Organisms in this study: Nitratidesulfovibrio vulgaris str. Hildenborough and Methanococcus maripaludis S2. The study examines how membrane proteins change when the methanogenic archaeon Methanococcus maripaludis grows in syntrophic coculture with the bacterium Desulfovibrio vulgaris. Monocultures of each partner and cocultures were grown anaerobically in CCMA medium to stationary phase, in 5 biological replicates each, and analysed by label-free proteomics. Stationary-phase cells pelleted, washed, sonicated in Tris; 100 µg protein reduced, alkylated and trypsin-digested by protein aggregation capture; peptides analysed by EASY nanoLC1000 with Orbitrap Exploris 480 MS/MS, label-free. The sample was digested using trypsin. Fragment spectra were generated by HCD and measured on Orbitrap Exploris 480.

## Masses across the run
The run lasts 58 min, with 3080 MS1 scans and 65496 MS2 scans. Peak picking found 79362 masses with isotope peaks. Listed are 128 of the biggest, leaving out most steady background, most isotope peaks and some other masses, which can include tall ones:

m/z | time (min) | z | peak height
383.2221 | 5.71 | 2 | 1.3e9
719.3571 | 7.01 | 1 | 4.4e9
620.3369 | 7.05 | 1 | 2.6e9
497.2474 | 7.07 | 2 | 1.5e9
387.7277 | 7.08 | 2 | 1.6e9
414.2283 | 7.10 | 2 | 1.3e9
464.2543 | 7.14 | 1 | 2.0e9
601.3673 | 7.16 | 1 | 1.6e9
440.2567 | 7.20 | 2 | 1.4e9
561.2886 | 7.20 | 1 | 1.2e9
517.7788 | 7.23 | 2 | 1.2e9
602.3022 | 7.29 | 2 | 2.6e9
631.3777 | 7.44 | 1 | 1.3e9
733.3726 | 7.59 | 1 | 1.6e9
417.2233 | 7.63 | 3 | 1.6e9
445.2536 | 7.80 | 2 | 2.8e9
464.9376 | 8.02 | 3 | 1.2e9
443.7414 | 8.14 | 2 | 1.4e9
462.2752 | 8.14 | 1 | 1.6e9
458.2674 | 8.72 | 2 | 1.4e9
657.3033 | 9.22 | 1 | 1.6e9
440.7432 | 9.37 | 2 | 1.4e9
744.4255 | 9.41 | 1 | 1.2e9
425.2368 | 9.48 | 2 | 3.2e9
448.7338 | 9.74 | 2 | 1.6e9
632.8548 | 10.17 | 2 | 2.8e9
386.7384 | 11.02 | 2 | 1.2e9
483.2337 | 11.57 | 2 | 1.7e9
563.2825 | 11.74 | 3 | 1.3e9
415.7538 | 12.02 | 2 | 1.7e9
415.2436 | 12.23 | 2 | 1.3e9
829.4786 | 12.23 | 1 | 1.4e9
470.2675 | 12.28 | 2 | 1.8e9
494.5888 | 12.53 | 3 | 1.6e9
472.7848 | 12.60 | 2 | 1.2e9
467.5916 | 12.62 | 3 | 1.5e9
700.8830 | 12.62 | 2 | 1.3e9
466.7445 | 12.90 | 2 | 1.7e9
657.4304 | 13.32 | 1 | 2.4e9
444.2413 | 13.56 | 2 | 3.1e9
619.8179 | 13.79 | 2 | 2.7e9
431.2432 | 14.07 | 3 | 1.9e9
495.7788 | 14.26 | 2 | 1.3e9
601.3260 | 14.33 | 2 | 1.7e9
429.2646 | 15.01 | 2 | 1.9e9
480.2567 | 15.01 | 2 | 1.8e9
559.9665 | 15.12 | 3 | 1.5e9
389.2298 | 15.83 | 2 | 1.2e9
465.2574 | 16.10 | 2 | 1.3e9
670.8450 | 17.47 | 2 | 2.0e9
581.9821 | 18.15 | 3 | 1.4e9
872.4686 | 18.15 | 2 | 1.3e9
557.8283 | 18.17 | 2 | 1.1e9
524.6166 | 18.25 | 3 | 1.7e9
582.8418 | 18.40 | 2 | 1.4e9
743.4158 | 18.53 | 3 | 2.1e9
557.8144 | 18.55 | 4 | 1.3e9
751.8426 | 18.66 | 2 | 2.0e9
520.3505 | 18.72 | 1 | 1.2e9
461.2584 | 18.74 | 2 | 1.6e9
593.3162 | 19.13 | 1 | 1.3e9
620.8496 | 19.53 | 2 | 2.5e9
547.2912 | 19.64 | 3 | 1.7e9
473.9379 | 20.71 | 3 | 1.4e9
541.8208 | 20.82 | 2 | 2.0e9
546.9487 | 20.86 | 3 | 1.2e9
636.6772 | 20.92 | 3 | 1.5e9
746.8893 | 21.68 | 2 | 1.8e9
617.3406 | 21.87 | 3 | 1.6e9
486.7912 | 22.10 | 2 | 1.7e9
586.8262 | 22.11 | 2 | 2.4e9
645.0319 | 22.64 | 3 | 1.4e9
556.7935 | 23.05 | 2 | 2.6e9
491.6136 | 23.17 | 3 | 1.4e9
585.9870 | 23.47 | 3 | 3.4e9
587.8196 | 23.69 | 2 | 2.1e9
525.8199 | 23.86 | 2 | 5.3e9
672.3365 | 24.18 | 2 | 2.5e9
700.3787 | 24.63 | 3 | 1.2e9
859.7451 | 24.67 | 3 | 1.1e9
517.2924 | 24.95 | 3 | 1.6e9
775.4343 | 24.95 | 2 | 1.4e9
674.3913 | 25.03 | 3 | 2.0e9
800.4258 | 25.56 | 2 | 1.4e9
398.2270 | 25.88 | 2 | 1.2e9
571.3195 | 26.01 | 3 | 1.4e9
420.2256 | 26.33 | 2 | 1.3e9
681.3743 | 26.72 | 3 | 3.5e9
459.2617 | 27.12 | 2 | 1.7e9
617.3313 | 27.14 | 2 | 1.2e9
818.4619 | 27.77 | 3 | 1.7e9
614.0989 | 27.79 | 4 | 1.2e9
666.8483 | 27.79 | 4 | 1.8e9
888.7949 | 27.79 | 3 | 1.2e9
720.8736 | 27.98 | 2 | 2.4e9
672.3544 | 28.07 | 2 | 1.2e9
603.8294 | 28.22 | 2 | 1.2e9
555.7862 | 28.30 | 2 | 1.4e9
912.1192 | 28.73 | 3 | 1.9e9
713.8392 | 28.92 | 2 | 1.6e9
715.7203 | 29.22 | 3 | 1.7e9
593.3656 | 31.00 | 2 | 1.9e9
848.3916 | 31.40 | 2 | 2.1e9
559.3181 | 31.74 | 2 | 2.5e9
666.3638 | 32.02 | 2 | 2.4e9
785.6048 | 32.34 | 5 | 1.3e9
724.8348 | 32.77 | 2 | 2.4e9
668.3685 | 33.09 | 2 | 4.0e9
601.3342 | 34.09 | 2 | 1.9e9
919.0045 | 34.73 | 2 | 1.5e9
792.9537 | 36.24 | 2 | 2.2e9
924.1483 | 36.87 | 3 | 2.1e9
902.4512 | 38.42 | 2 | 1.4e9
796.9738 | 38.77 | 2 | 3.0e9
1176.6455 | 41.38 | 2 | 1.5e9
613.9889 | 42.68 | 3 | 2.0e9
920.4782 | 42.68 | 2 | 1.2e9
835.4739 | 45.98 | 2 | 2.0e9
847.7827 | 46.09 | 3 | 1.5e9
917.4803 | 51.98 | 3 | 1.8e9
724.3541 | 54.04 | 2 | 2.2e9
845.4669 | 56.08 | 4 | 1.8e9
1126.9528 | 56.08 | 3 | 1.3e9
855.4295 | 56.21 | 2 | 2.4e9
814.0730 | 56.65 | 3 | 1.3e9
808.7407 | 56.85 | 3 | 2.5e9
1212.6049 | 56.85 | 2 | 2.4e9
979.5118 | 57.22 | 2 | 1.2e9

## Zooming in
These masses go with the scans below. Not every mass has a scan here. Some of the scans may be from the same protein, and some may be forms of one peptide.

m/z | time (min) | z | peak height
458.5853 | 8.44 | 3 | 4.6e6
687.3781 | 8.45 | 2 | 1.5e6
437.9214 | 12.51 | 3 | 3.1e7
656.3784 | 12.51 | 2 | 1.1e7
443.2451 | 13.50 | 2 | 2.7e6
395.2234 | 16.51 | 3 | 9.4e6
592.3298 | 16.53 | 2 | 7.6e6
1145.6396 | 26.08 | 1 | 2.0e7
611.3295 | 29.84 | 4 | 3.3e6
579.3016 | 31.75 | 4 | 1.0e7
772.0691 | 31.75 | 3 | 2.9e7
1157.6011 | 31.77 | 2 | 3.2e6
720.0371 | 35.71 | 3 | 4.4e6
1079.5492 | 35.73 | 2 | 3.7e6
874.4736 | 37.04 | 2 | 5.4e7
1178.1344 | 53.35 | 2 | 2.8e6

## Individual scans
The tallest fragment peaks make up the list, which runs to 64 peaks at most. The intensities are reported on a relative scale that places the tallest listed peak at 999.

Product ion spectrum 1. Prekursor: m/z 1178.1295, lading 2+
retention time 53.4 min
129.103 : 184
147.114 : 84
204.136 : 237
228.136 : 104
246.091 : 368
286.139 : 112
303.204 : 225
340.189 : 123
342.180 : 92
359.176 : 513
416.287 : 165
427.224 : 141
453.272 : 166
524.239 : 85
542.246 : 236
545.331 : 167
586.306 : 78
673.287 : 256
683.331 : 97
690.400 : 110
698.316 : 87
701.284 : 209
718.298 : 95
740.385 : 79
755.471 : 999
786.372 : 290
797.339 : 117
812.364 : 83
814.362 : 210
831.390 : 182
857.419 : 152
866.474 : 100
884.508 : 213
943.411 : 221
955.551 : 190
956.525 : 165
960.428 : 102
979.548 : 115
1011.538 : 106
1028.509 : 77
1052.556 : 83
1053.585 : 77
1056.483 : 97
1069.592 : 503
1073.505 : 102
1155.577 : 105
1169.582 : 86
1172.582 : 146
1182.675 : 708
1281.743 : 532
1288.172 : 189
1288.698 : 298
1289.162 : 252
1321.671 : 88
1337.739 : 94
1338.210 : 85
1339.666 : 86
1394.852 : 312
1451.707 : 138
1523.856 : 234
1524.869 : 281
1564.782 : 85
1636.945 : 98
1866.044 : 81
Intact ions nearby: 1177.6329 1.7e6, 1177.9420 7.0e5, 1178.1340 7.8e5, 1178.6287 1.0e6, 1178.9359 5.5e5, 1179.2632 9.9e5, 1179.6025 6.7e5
Explained peaks: none
Hits: unassigned

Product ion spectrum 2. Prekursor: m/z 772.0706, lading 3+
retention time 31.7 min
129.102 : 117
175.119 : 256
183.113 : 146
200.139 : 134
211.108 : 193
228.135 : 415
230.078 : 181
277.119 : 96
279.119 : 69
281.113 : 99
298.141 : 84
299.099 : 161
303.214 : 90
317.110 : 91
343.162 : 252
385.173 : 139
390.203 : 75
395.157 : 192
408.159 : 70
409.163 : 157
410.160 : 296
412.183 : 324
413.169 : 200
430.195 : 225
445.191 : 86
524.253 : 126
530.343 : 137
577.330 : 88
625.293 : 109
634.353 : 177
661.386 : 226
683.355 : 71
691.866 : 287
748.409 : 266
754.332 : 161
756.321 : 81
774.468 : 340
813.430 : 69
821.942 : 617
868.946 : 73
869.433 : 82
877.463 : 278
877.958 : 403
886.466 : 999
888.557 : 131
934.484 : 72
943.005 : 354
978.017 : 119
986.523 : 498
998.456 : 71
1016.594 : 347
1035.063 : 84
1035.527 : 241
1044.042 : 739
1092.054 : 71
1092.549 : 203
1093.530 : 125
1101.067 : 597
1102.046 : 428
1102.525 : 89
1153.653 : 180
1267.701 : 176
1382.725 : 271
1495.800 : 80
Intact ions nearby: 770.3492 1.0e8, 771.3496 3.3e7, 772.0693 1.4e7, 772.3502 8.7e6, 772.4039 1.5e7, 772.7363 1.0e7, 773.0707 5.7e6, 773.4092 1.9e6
Explained peaks: 886.47: y14++; 1044.04: y17++; 821.94: y13++; 1101.07: y18++; 986.52: y16++; 228.14: b2+; 877.96: y14-NH3++; 943.01: y15++; 1016.59: y8+; 774.47: y6+; 412.18: b4-H2O+; 691.87: y11++; 877.46: y14-H2O++; 1382.73: y11+; 748.41: y12++; 175.12: y1+; 343.16: b3+; 1035.53: y17-NH3++; 661.39: y5+; 430.20: b4+; 1092.55: y18-NH3++; 413.17: b4-NH3+; 211.11: b2-NH3+; 230.08: int(ND); 1153.65: y9+; 634.35: y10++; 1267.70: y10+; 299.10: int(NDS-H2O); 530.34: y4+; 200.14: a2+; 978.02: y16-NH3++; 277.12: int(EF); 317.11: int(NDS); 303.21: y2+; 577.33: y9++; 445.19: int(DSIE); 1495.80: y12+; 390.20: int(IEF); 683.36: y11-NH3++; 1092.05: y18-H2O++; 813.43: y13-NH3++
Hits:
1. INDSIEFIDNHEILMNIKR (confidence 0.50)
2. LNDSIEFIDNHEILMNIKR (confidence 0.50)
I/L variants: identical fragment masses.
Protein: Cysteine-rich small domain-containing protein (MMP0231, Q6M0N9)

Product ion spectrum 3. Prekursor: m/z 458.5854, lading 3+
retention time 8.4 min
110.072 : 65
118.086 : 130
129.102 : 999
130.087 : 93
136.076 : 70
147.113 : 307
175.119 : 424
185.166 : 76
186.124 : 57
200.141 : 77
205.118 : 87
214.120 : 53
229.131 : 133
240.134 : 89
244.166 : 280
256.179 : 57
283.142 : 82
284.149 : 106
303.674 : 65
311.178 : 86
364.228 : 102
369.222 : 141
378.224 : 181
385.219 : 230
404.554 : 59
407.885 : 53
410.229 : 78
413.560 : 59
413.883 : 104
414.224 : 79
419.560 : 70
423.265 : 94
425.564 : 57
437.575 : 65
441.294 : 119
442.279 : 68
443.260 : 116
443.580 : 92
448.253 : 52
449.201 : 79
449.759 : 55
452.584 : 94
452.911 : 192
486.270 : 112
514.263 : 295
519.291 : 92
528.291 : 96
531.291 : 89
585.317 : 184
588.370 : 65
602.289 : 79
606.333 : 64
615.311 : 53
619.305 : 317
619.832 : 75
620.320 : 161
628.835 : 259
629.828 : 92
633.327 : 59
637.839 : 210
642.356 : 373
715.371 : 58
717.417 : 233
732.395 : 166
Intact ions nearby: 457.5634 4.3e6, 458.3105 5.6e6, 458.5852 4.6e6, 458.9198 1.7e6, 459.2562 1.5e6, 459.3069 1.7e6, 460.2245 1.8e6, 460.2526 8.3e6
Explained peaks: 642.36: b5+; 619.31: y6+; 514.26: b4+; 628.84: b11++; 385.22: b3+; 452.91: precursor-NH3+++; 585.32: b10++; 378.22: b6++; 732.40: y7+; 620.32: b11-NH3++; 369.22: b6-H2O++; 118.09: y1+; 486.27: a4+; 528.29: b9++; 452.58: precursor-H2O+++; 519.29: b9-H2O++; 205.12: y2+; 619.83: b11-H2O++; 715.37: y7-NH3+; 256.18: b2+
Hits:
1. RVEEKLGKDNSV (confidence 0.99)
Protein: Cysteine-rich small domain-containing protein (MMP0231, Q6M0N9)

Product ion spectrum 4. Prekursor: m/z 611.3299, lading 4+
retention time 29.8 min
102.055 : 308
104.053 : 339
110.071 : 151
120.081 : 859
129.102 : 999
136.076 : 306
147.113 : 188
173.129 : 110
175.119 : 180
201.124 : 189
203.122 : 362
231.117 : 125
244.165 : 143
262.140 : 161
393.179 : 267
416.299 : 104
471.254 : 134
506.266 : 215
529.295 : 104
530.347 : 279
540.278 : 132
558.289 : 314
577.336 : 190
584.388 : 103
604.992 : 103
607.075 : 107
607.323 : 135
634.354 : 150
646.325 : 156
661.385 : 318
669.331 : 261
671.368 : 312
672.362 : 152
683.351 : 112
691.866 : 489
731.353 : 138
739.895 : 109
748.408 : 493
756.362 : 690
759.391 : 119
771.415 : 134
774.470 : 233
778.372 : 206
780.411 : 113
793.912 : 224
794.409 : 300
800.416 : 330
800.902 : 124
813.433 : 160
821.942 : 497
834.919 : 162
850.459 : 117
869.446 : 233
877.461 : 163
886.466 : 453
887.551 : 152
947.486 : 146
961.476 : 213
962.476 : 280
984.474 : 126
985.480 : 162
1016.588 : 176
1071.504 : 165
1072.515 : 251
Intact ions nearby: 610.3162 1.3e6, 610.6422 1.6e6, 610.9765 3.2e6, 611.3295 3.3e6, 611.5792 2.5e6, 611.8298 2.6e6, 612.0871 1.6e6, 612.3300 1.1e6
Explained peaks: 120.08: imm. F; 821.94: y13++; 748.41: y12++; 691.87: y11++; 886.47: y14++; 104.05: imm. M; 800.42: b7+; 661.39: y5+; 558.29: b5+; 671.37: b6+; 102.06: imm. E; 530.35: y4+; 774.47: y6+; 778.37: b13++; 577.34: y9++; 201.12: int(SI); 175.12: y1+; 1016.59: y8+; 877.46: y14-H2O++; 834.92: b14++; 813.43: y13-NH3++; 887.55: y7+; 110.07: imm. H; 634.35: y10++; 947.49: b8+; 607.32: precursor-NH3++++ 13C; 471.25: b4+; 540.28: b5-H2O+; 683.35: y11-NH3++; 173.13: int(SI-CO); 739.90: y12-NH3++; 607.08: precursor-NH3++++; 416.30: y3+
Hits:
1. KINDSIEFIDNHEILMNIKR (confidence 0.50)
2. KLNDSIEFIDNHEILMNIKR (confidence 0.50)
I/L variants: identical fragment masses.
Protein: Cysteine-rich small domain-containing protein (MMP0231, Q6M0N9)
Probably co-isolated: MVKEGTISDISYIMDK (3+, m/z 610.64): 147.11: y1+; 231.12: b2+; 262.14: y2+; 393.18: y3+; 506.27: y4+; 646.33: b6+; 669.33: y5+; 756.36: y6+; 869.45: y7+; 984.47: y8+; 1071.50: y9+

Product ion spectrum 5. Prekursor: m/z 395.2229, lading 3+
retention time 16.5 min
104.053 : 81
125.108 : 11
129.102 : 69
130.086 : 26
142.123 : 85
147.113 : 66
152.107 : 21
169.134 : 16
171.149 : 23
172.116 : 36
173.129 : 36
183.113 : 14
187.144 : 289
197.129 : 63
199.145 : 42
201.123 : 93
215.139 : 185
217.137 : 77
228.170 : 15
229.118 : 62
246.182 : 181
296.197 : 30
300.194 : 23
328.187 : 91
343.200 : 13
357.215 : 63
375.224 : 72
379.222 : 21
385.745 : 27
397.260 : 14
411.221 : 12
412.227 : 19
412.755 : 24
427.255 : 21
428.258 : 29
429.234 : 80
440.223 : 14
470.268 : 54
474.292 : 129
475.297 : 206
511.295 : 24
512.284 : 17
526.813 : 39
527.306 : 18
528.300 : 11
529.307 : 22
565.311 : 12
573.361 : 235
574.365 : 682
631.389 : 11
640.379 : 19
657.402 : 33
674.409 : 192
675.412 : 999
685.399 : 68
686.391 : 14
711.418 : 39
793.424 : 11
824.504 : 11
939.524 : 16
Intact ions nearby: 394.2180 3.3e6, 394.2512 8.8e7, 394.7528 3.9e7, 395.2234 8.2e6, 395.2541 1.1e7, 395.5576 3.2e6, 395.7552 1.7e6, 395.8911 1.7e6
Explained peaks: 104.05: imm. M; 217.14: a2+; 129.10: y1-H2O+; 147.11: y1+; 470.27: y8++; 711.42: y6+; 526.81: y9++; 130.09: y1-NH3+; 412.76: y7++; 640.38: y5+; 512.28: y4+; 939.52: y8+; 397.26: y3+; 824.50: y7+
Hits:
1. MIDLAKDHLK (confidence 0.90)
Protein: Cysteine-rich small domain-containing protein (MMP0231, Q6M0N9)

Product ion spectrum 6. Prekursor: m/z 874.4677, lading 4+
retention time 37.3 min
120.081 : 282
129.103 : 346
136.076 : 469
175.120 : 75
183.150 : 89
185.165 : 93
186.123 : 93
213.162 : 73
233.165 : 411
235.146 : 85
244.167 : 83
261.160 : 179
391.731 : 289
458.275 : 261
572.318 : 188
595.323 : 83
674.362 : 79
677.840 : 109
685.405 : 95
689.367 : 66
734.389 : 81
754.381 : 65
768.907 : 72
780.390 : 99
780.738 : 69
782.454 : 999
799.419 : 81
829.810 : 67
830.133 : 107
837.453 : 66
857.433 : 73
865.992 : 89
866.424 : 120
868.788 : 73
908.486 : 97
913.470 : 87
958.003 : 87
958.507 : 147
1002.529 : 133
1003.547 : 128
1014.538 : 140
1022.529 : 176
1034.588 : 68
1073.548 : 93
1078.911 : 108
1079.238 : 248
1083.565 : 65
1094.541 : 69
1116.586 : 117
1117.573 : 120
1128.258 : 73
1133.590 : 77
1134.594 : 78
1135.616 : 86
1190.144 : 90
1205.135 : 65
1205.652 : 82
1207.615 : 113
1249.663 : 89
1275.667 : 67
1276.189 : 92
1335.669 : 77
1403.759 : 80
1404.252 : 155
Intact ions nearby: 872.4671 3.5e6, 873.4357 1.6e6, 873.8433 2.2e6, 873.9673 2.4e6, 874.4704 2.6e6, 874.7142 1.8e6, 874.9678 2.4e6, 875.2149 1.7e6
Explained peaks: none
Hits: no confident match

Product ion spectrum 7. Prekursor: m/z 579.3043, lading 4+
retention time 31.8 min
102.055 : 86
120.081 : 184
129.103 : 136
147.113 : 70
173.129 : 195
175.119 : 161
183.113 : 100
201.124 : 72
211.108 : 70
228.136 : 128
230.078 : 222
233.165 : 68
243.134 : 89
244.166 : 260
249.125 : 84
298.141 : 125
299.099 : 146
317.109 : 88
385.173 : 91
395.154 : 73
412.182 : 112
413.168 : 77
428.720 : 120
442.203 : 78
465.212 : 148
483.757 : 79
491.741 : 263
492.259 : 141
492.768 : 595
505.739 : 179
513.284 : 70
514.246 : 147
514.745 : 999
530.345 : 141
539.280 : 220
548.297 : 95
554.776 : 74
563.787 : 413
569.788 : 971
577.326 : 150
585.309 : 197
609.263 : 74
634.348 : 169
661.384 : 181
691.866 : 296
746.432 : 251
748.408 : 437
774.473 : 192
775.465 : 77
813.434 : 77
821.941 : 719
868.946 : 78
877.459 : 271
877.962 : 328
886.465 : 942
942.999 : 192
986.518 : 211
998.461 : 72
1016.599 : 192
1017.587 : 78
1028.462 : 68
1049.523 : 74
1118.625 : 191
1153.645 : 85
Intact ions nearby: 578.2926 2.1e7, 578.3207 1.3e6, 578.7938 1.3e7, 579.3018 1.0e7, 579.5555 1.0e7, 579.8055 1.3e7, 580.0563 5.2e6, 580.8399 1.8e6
Explained peaks: 886.47: y14++; 821.94: y13++; 748.41: y12++; 877.96: y14-NH3++; 691.87: y11++; 877.46: y14-H2O++; 230.08: int(ND); 986.52: y16++; 173.13: int(SI-CO); 1016.60: y8+; 774.47: y6+; 943.00: y15++; 120.08: imm. F; 661.38: y5+; 634.35: y10++; 175.12: y1+; 577.33: y9++; 299.10: int(NDS-H2O); 530.35: y4+; 228.14: b2+; 412.18: b4-H2O+; 183.11: int(SI-H2O); 548.30: y13+++; 243.13: int(IE); 317.11: int(NDS); 102.06: imm. E; 1153.65: y9+; 813.43: y13-NH3++; 413.17: b4-NH3+; 201.12: int(SI); 211.11: b2-NH3+
Hits:
1. INDSIEFIDNHEILMNIKR (confidence 0.50)
2. LNDSIEFIDNHEILMNIKR (confidence 0.50)
I/L variants: identical fragment masses.
Protein: Cysteine-rich small domain-containing protein (MMP0231, Q6M0N9)

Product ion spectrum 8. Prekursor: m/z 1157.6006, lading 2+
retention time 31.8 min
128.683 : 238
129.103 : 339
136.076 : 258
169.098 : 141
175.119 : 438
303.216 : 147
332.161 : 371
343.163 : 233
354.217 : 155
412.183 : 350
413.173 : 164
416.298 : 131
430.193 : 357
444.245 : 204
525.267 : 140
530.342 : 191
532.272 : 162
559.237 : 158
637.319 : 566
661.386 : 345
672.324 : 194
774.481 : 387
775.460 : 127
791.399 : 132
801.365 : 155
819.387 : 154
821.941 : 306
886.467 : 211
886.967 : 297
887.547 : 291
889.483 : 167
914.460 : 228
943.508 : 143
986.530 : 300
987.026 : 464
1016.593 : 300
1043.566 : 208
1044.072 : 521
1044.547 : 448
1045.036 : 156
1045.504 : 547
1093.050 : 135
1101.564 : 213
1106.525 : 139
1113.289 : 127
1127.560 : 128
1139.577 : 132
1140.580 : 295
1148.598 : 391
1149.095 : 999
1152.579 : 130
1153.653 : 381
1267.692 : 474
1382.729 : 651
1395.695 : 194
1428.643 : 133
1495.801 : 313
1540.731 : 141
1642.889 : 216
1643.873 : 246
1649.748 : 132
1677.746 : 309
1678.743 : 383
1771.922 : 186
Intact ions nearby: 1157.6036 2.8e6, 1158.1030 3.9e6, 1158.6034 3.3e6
Explained peaks: 1149.10: precursor-NH3++; 1382.73: y11+; 1267.69: y10+; 987.03: y16++ 13C; 175.12: y1+; 1148.60: precursor-H2O++; 1153.65: y9+; 430.19: b4+; 412.18: b4-H2O+; 661.39: y5+; 1495.80: y12+; 821.94: y13++; 986.53: y16++; 1016.59: y8+; 886.97: y14++ 13C; 887.55: y7+; 343.16: b3+; 914.46: b8-H2O+; 1642.89: y13+; 886.47: y14++; 672.32: b6+; 530.34: y4+; 1771.92: y14+; 413.17: b4-NH3+; 801.37: b7-H2O+; 819.39: b7+; 303.22: y2+; 1540.73: b13+; 525.27: b5-H2O+; 791.40: a7+; 416.30: y3+
Hits:
1. INDSIEFIDNHEILMNIKR (confidence 0.50)
2. LNDSIEFIDNHEILMNIKR (confidence 0.50)
I/L variants: identical fragment masses.
Protein: Cysteine-rich small domain-containing protein (MMP0231, Q6M0N9)

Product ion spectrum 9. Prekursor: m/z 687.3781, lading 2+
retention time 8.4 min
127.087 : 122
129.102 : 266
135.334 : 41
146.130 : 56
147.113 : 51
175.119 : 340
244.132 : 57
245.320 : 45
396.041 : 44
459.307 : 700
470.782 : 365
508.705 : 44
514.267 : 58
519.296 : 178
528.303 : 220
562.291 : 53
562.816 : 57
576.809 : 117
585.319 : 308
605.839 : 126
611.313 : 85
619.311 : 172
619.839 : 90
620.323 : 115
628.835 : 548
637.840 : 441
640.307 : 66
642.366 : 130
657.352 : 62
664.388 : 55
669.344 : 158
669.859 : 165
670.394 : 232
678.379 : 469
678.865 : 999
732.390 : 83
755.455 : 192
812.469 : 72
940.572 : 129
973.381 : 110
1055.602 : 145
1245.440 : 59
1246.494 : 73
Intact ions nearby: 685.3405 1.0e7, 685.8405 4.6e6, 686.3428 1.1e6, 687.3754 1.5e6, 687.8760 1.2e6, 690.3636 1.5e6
The same neutral mass as scan 3, at another charge and at about the same time. Recurring here: scan 3's b4+, b5+, b9++, b10++, b11++, y6+ and y7+.
Explained peaks: 678.87: precursor-NH3++; 628.84: b11++; 678.38: precursor-H2O++; 470.78: b8++; 585.32: b10++; 528.30: b9++; 755.46: b6+; 519.30: b9-H2O++; 619.31: y6+; 1055.60: b9+; 642.37: b5+; 940.57: b8+; 576.81: b10-NH3++; 620.32: b11-NH3++; 619.84: b11-H2O++; 732.39: y7+; 812.47: b7+; 514.27: b4+; 244.13: int(KD); 562.29: y5+
Hits:
1. RVEEKLGKDNSV (confidence 0.99)
Protein: Cysteine-rich small domain-containing protein (MMP0231, Q6M0N9)

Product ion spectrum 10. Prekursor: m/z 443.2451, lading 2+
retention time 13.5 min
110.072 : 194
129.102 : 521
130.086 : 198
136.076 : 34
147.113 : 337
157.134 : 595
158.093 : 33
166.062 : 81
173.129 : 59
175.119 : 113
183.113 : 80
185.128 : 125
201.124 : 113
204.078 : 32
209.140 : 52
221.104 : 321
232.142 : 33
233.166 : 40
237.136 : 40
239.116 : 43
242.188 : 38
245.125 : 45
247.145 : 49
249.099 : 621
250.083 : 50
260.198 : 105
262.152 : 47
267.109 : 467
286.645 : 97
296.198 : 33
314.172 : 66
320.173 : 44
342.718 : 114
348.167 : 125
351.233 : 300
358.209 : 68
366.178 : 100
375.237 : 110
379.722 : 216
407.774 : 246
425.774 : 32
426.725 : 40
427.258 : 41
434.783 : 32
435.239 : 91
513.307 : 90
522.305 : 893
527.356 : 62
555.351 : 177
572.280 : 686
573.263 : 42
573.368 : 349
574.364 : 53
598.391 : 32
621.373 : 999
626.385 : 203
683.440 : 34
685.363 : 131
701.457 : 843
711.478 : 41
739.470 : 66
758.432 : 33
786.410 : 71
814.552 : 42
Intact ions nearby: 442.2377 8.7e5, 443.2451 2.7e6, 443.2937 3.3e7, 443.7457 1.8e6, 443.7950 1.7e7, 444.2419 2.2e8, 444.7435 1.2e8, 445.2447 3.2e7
Explained peaks: 572.28: y5+; 685.36: y6+; 201.12: b2+; 175.12: y1+; 286.65: y5++; 183.11: b2-H2O+; 786.41: y7+; 173.13: a2+; 232.14: y2+; 296.20: b3-H2O+; 158.09: y1-NH3+
Hits:
1. VTIPNEGR (confidence 0.90)
Protein: non-specific serine/threonine protein kinase (MMP1612, Q6LWU2)
Probably co-isolated: EHVFLSR (2+, m/z 444.24): 262.15: y2+; 267.11: b2+; 366.18: b3+; 375.24: y3+; 522.31: y4+; 621.37: y5+; 758.43: y6+

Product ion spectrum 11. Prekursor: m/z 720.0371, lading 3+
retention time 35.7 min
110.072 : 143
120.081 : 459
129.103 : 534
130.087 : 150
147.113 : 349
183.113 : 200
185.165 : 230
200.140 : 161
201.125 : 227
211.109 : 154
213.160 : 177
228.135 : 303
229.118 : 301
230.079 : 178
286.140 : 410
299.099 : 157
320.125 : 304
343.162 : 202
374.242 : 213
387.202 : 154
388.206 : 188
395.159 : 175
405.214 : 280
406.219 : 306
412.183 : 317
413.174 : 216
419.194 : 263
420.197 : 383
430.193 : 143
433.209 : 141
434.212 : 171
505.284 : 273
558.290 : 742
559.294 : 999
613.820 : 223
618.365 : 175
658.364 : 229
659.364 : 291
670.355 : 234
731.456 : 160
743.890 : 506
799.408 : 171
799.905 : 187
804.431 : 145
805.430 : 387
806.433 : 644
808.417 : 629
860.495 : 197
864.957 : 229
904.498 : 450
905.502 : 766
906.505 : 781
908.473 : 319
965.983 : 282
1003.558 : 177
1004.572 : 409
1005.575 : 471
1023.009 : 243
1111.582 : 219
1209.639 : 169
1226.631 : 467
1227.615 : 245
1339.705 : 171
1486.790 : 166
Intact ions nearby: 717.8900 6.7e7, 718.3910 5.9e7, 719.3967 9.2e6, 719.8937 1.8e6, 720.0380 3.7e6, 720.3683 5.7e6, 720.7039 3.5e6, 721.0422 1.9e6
Explained peaks: 808.42: y13++; 129.10: y1-H2O+; 743.89: y12++; 1226.63: y10+; 120.08: imm. F; 147.11: y1+; 908.47: y15++; 412.18: b4-H2O+; 228.14: b2+; 965.98: y16++; 505.28: y4+; 1023.01: y17++; 670.36: y11++; 864.96: y14++; 613.82: y10++; 1111.58: y9+; 413.17: b4-NH3+; 374.24: y3+; 343.16: b3+; 860.50: y7+; 799.91: y13-NH3++; 618.37: y5+; 799.41: y13-H2O++; 1339.71: y11+; 1486.79: y12+; 200.14: a2+; 731.46: y6+; 211.11: b2-NH3+; 130.09: y1-NH3+; 110.07: imm. H; 430.19: b4+
Hits:
1. INDSIEFIDNHEILMNIK (confidence 0.50)
2. LNDSIEFIDNHEILMNIK (confidence 0.50)
I/L variants: identical fragment masses.
Protein: Cysteine-rich small domain-containing protein (MMP0231, Q6M0N9)

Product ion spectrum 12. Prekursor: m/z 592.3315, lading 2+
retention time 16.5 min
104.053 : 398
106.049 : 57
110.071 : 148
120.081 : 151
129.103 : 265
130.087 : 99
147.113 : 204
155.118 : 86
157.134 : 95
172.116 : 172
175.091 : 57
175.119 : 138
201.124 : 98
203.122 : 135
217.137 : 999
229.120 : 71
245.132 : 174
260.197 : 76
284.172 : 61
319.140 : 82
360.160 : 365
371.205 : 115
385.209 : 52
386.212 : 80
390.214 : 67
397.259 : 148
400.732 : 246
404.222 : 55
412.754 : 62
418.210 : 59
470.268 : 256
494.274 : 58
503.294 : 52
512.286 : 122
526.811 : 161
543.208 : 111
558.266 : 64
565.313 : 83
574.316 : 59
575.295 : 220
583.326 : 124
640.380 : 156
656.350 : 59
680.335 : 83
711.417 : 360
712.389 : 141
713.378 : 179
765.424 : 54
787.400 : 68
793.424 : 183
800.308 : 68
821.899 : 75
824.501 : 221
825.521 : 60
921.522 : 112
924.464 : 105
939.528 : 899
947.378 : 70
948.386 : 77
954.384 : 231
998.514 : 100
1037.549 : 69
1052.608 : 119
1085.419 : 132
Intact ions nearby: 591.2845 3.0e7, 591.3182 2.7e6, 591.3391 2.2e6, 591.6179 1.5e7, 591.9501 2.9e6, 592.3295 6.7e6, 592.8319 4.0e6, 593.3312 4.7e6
Same neutral mass as scan 5, at another charge and at about the same time. Shared peaks include scan 5's y4+, y5+, y6+, y7+, y7++, y8+, y8++ and y9++.
Explained peaks: 217.14: a2+; 939.53: y8+; 104.05: imm. M; 360.16: b3+; 711.42: y6+; 129.10: y1-H2O+; 470.27: y8++; 824.50: y7+; 147.11: y1+; 245.13: b2+; 526.81: y9++; 640.38: y5+; 110.07: imm. H; 397.26: y3+; 583.33: precursor-H2O++; 512.29: y4+; 1052.61: y9+; 921.52: y8-H2O+; 924.46: b8+; 130.09: y1-NH3+; 201.12: int(ID-CO); 260.20: y2+; 229.12: int(ID); 1037.55: b9+; 787.40: b7+; 412.75: y7++; 494.27: y4-H2O+
Hits:
1. MIDLAKDHLK (confidence 0.99)
Protein: Cysteine-rich small domain-containing protein (MMP0231, Q6M0N9)

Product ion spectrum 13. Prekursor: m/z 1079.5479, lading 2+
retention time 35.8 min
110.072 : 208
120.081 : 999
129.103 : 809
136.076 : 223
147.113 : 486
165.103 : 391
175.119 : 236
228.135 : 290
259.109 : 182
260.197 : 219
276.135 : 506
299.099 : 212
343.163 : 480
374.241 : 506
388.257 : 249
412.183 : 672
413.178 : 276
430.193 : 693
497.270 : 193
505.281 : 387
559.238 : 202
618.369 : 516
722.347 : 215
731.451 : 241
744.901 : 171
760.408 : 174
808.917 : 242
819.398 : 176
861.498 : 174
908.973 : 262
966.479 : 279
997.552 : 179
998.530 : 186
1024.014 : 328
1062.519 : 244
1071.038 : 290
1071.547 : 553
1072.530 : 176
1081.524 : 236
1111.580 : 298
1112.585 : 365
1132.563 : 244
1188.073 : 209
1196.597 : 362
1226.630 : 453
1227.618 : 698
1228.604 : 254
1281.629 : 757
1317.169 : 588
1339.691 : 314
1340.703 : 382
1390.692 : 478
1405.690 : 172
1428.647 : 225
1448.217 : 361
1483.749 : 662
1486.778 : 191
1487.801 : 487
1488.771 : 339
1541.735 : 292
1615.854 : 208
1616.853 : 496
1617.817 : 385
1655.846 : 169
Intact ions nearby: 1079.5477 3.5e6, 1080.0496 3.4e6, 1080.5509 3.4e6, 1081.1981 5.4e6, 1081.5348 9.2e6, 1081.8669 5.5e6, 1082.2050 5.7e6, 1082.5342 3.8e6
Explained peaks: 120.08: imm. F; 129.10: y1-H2O+; 430.19: b4+; 412.18: b4-H2O+; 1071.55: precursor-NH3++ 13C; 618.37: y5+; 374.24: y3+; 147.11: y1+; 343.16: b3+; 1226.63: y10+; 505.28: y4+; 1340.70: y11+ 13C; 1112.59: y9+ 13C; 1339.69: y11+; 1111.58: y9+; 1071.04: precursor-NH3++; 228.14: b2+; 731.45: y6+; 260.20: y2+; 110.07: imm. H; 1486.78: y12+; 997.55: y8+; 819.40: b7+
Hits:
1. INDSIEFIDNHEILMNIK (confidence 0.50)
2. LNDSIEFIDNHEILMNIK (confidence 0.50)
I/L variants: identical fragment masses.
Protein: Cysteine-rich small domain-containing protein (MMP0231, Q6M0N9)

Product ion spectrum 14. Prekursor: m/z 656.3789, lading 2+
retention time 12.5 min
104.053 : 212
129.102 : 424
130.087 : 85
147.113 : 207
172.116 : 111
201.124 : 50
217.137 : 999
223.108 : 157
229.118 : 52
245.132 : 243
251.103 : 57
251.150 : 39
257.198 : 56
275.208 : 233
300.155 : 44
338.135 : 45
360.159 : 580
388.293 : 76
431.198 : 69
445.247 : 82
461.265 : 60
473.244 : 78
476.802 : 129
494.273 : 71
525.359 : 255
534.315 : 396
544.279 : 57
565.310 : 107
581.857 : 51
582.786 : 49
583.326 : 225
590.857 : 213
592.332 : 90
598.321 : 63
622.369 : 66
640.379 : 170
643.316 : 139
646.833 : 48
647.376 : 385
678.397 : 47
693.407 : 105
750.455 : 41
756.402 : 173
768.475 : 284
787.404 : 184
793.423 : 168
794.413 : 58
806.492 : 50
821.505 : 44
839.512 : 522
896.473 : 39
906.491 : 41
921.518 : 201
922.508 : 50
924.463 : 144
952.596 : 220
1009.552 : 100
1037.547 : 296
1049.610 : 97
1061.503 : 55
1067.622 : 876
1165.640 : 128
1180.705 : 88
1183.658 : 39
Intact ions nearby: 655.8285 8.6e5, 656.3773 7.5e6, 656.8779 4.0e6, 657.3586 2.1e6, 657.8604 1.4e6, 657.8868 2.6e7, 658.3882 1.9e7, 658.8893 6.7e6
Against scan 12, this peptide measures about 128.09 Da heavier. Recurring here: that scan's b2+, b3+, b7+, b8+, b9+ and y1+. Shifted by that mass: that scan's y2+ to 388.29 (y3+ here), y4+ to 640.38 (y5+ here), y5+ to 768.48 (y6+ here), y6+ to 839.51 (y7+ here), y7+ to 952.60 (y8+ here).
Explained peaks: 217.14: a2+; 1067.62: y9+; 360.16: b3+; 839.51: y7+; 129.10: y1-H2O+; 534.32: y9++; 647.38: precursor-H2O++; 1037.55: b9+; 768.48: y6+; 245.13: b2+; 275.21: y2+; 583.33: b10++; 952.60: y8+; 590.86: y10++; 104.05: imm. M; 147.11: y1+; 787.40: b7+; 640.38: y5+; 924.46: b8+; 476.80: y8++; 1165.64: b10+; 1009.55: a9+; 1049.61: y9-H2O+; 1180.71: y10+; 130.09: y1-NH3+; 445.25: a4+; 473.24: b4+; 388.29: y3+; 494.27: int(KDHL); 622.37: y5-H2O+; 544.28: b5+; 257.20: y2-H2O+; 229.12: int(ID); 581.86: y10-H2O++; 201.12: int(ID-CO); 821.51: y7-H2O+; 300.16: int(DLA); 251.15: int(HL); 896.47: a8+
Hits:
1. MIDLAKDHLKK (confidence 0.99)
Protein: Cysteine-rich small domain-containing protein (MMP0231, Q6M0N9)

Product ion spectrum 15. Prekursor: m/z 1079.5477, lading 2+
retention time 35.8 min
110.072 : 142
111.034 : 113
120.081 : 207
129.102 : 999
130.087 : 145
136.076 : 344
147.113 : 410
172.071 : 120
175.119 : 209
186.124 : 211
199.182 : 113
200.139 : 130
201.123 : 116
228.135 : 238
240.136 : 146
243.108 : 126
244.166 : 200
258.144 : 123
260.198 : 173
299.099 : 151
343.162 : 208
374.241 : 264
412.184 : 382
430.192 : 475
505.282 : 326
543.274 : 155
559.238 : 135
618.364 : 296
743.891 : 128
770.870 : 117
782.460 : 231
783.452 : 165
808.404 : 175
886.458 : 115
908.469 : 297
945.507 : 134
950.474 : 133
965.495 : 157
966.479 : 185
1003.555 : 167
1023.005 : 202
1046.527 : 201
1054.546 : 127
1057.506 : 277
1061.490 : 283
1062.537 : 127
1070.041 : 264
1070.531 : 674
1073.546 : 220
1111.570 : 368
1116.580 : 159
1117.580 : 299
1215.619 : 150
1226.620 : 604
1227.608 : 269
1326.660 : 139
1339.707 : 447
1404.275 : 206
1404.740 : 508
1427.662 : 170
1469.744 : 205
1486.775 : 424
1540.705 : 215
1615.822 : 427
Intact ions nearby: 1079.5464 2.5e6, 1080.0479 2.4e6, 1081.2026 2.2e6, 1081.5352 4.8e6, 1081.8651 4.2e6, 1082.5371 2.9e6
Explained peaks: 129.10: y1-H2O+; 1070.53: precursor-H2O++; 1226.62: y10+; 430.19: b4+; 1339.71: y11+; 1615.82: y13+; 1486.78: y12+; 147.11: y1+; 412.18: b4-H2O+; 505.28: y4+; 908.47: y15++; 618.36: y5+; 374.24: y3+; 228.14: b2+; 343.16: b3+; 120.08: imm. F; 1469.74: y12-NH3+; 1023.01: y17++; 808.40: y13++; 260.20: y2+; 1427.66: b12+; 543.27: b5+; 130.09: y1-NH3+; 110.07: imm. H; 200.14: a2+; 743.89: y12++; 770.87: b13++; 201.12: int(SI)
Hits:
1. INDSIEFIDNHEILMNIK (confidence 0.50)
2. LNDSIEFIDNHEILMNIK (confidence 0.50)
I/L variants: identical fragment masses.
Protein: Cysteine-rich small domain-containing protein (MMP0231, Q6M0N9)

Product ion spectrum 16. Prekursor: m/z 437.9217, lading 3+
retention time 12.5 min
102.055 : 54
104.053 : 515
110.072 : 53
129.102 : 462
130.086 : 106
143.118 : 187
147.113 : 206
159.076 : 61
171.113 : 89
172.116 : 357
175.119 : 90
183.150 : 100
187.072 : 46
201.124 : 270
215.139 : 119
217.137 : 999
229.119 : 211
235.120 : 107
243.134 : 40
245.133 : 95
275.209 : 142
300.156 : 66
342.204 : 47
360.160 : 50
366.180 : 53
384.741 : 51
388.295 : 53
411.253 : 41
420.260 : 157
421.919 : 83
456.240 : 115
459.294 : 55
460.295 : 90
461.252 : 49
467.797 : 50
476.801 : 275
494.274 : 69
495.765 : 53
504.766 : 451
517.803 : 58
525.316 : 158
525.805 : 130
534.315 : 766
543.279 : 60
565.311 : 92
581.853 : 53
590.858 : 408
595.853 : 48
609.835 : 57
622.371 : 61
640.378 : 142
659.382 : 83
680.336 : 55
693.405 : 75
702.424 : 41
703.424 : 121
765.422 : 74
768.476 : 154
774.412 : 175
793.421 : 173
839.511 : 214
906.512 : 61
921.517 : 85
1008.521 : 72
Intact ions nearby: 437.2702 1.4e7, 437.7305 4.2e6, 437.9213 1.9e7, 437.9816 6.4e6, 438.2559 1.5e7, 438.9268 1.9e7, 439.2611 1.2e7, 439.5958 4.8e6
Same neutral mass as scan 14, in a different charge state and at about the same time. Recurring here: that scan's y2+, y3+, y5+, y6+, y7+, y8++, y9++ and y10++.
Explained peaks: 217.14: a2+; 534.32: y9++; 104.05: imm. M; 129.10: y1-H2O+; 590.86: y10++; 476.80: y8++; 201.12: int(ID-CO); 839.51: y7+; 229.12: int(ID); 147.11: y1+; 420.26: y7++; 768.48: y6+; 640.38: y5+; 275.21: y2+; 525.81: y9-NH3++; 130.09: y1-NH3+; 245.13: b2+; 494.27: int(KDHL); 300.16: int(DLA); 622.37: y5-H2O+; 581.85: y10-H2O++; 110.07: imm. H; 388.30: y3+; 366.18: int(DHL); 384.74: y6++; 467.80: y8-H2O++; 360.16: b3+; 342.20: int(IDL); 411.25: y7-H2O++
Hits:
1. MIDLAKDHLKK (confidence 0.99)
Protein: Cysteine-rich small domain-containing protein (MMP0231, Q6M0N9)

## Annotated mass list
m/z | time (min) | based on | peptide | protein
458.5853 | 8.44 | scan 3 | RVEEKLGKDNSV | Cysteine-rich small domain-containing protein (Q6M0N9)
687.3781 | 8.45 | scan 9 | RVEEKLGKDNSV | Cysteine-rich small domain-containing protein (Q6M0N9)
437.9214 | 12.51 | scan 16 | MIDLAKDHLKK | Cysteine-rich small domain-containing protein (Q6M0N9)
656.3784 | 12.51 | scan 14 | MIDLAKDHLKK | Cysteine-rich small domain-containing protein (Q6M0N9)
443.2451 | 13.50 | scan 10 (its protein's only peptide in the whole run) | VTIPNEGR | non-specific serine/threonine protein kinase (Q6LWU2) (rests on one peptide)
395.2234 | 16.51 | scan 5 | MIDLAKDHLK | Cysteine-rich small domain-containing protein (Q6M0N9)
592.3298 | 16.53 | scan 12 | MIDLAKDHLK | Cysteine-rich small domain-containing protein (Q6M0N9)
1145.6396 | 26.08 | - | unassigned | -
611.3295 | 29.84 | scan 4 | KINDSIEFIDNHEILMNIKR (I or L uncertain) | Cysteine-rich small domain-containing protein (Q6M0N9)
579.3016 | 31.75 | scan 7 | INDSIEFIDNHEILMNIKR (I or L uncertain) | Cysteine-rich small domain-containing protein (Q6M0N9)
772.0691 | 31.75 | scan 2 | INDSIEFIDNHEILMNIKR (I or L uncertain) | Cysteine-rich small domain-containing protein (Q6M0N9)
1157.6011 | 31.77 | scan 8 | INDSIEFIDNHEILMNIKR (I or L uncertain) | Cysteine-rich small domain-containing protein (Q6M0N9)
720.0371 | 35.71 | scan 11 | INDSIEFIDNHEILMNIK (I or L uncertain) | Cysteine-rich small domain-containing protein (Q6M0N9)
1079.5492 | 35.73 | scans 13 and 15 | INDSIEFIDNHEILMNIK (I or L uncertain) | Cysteine-rich small domain-containing protein (Q6M0N9)
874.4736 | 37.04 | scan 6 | unassigned | -
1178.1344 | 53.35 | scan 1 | unassigned | -

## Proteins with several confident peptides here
- Scans 2, 3, 4, 5, 7, 8, 9, 11, 12, 13, 14, 15 and 16: 6 peptides of Cysteine-rich small domain-containing protein (MMP0231, Q6M0N9). These scans cover residues 1-11 and 91-122 of its 122 residues.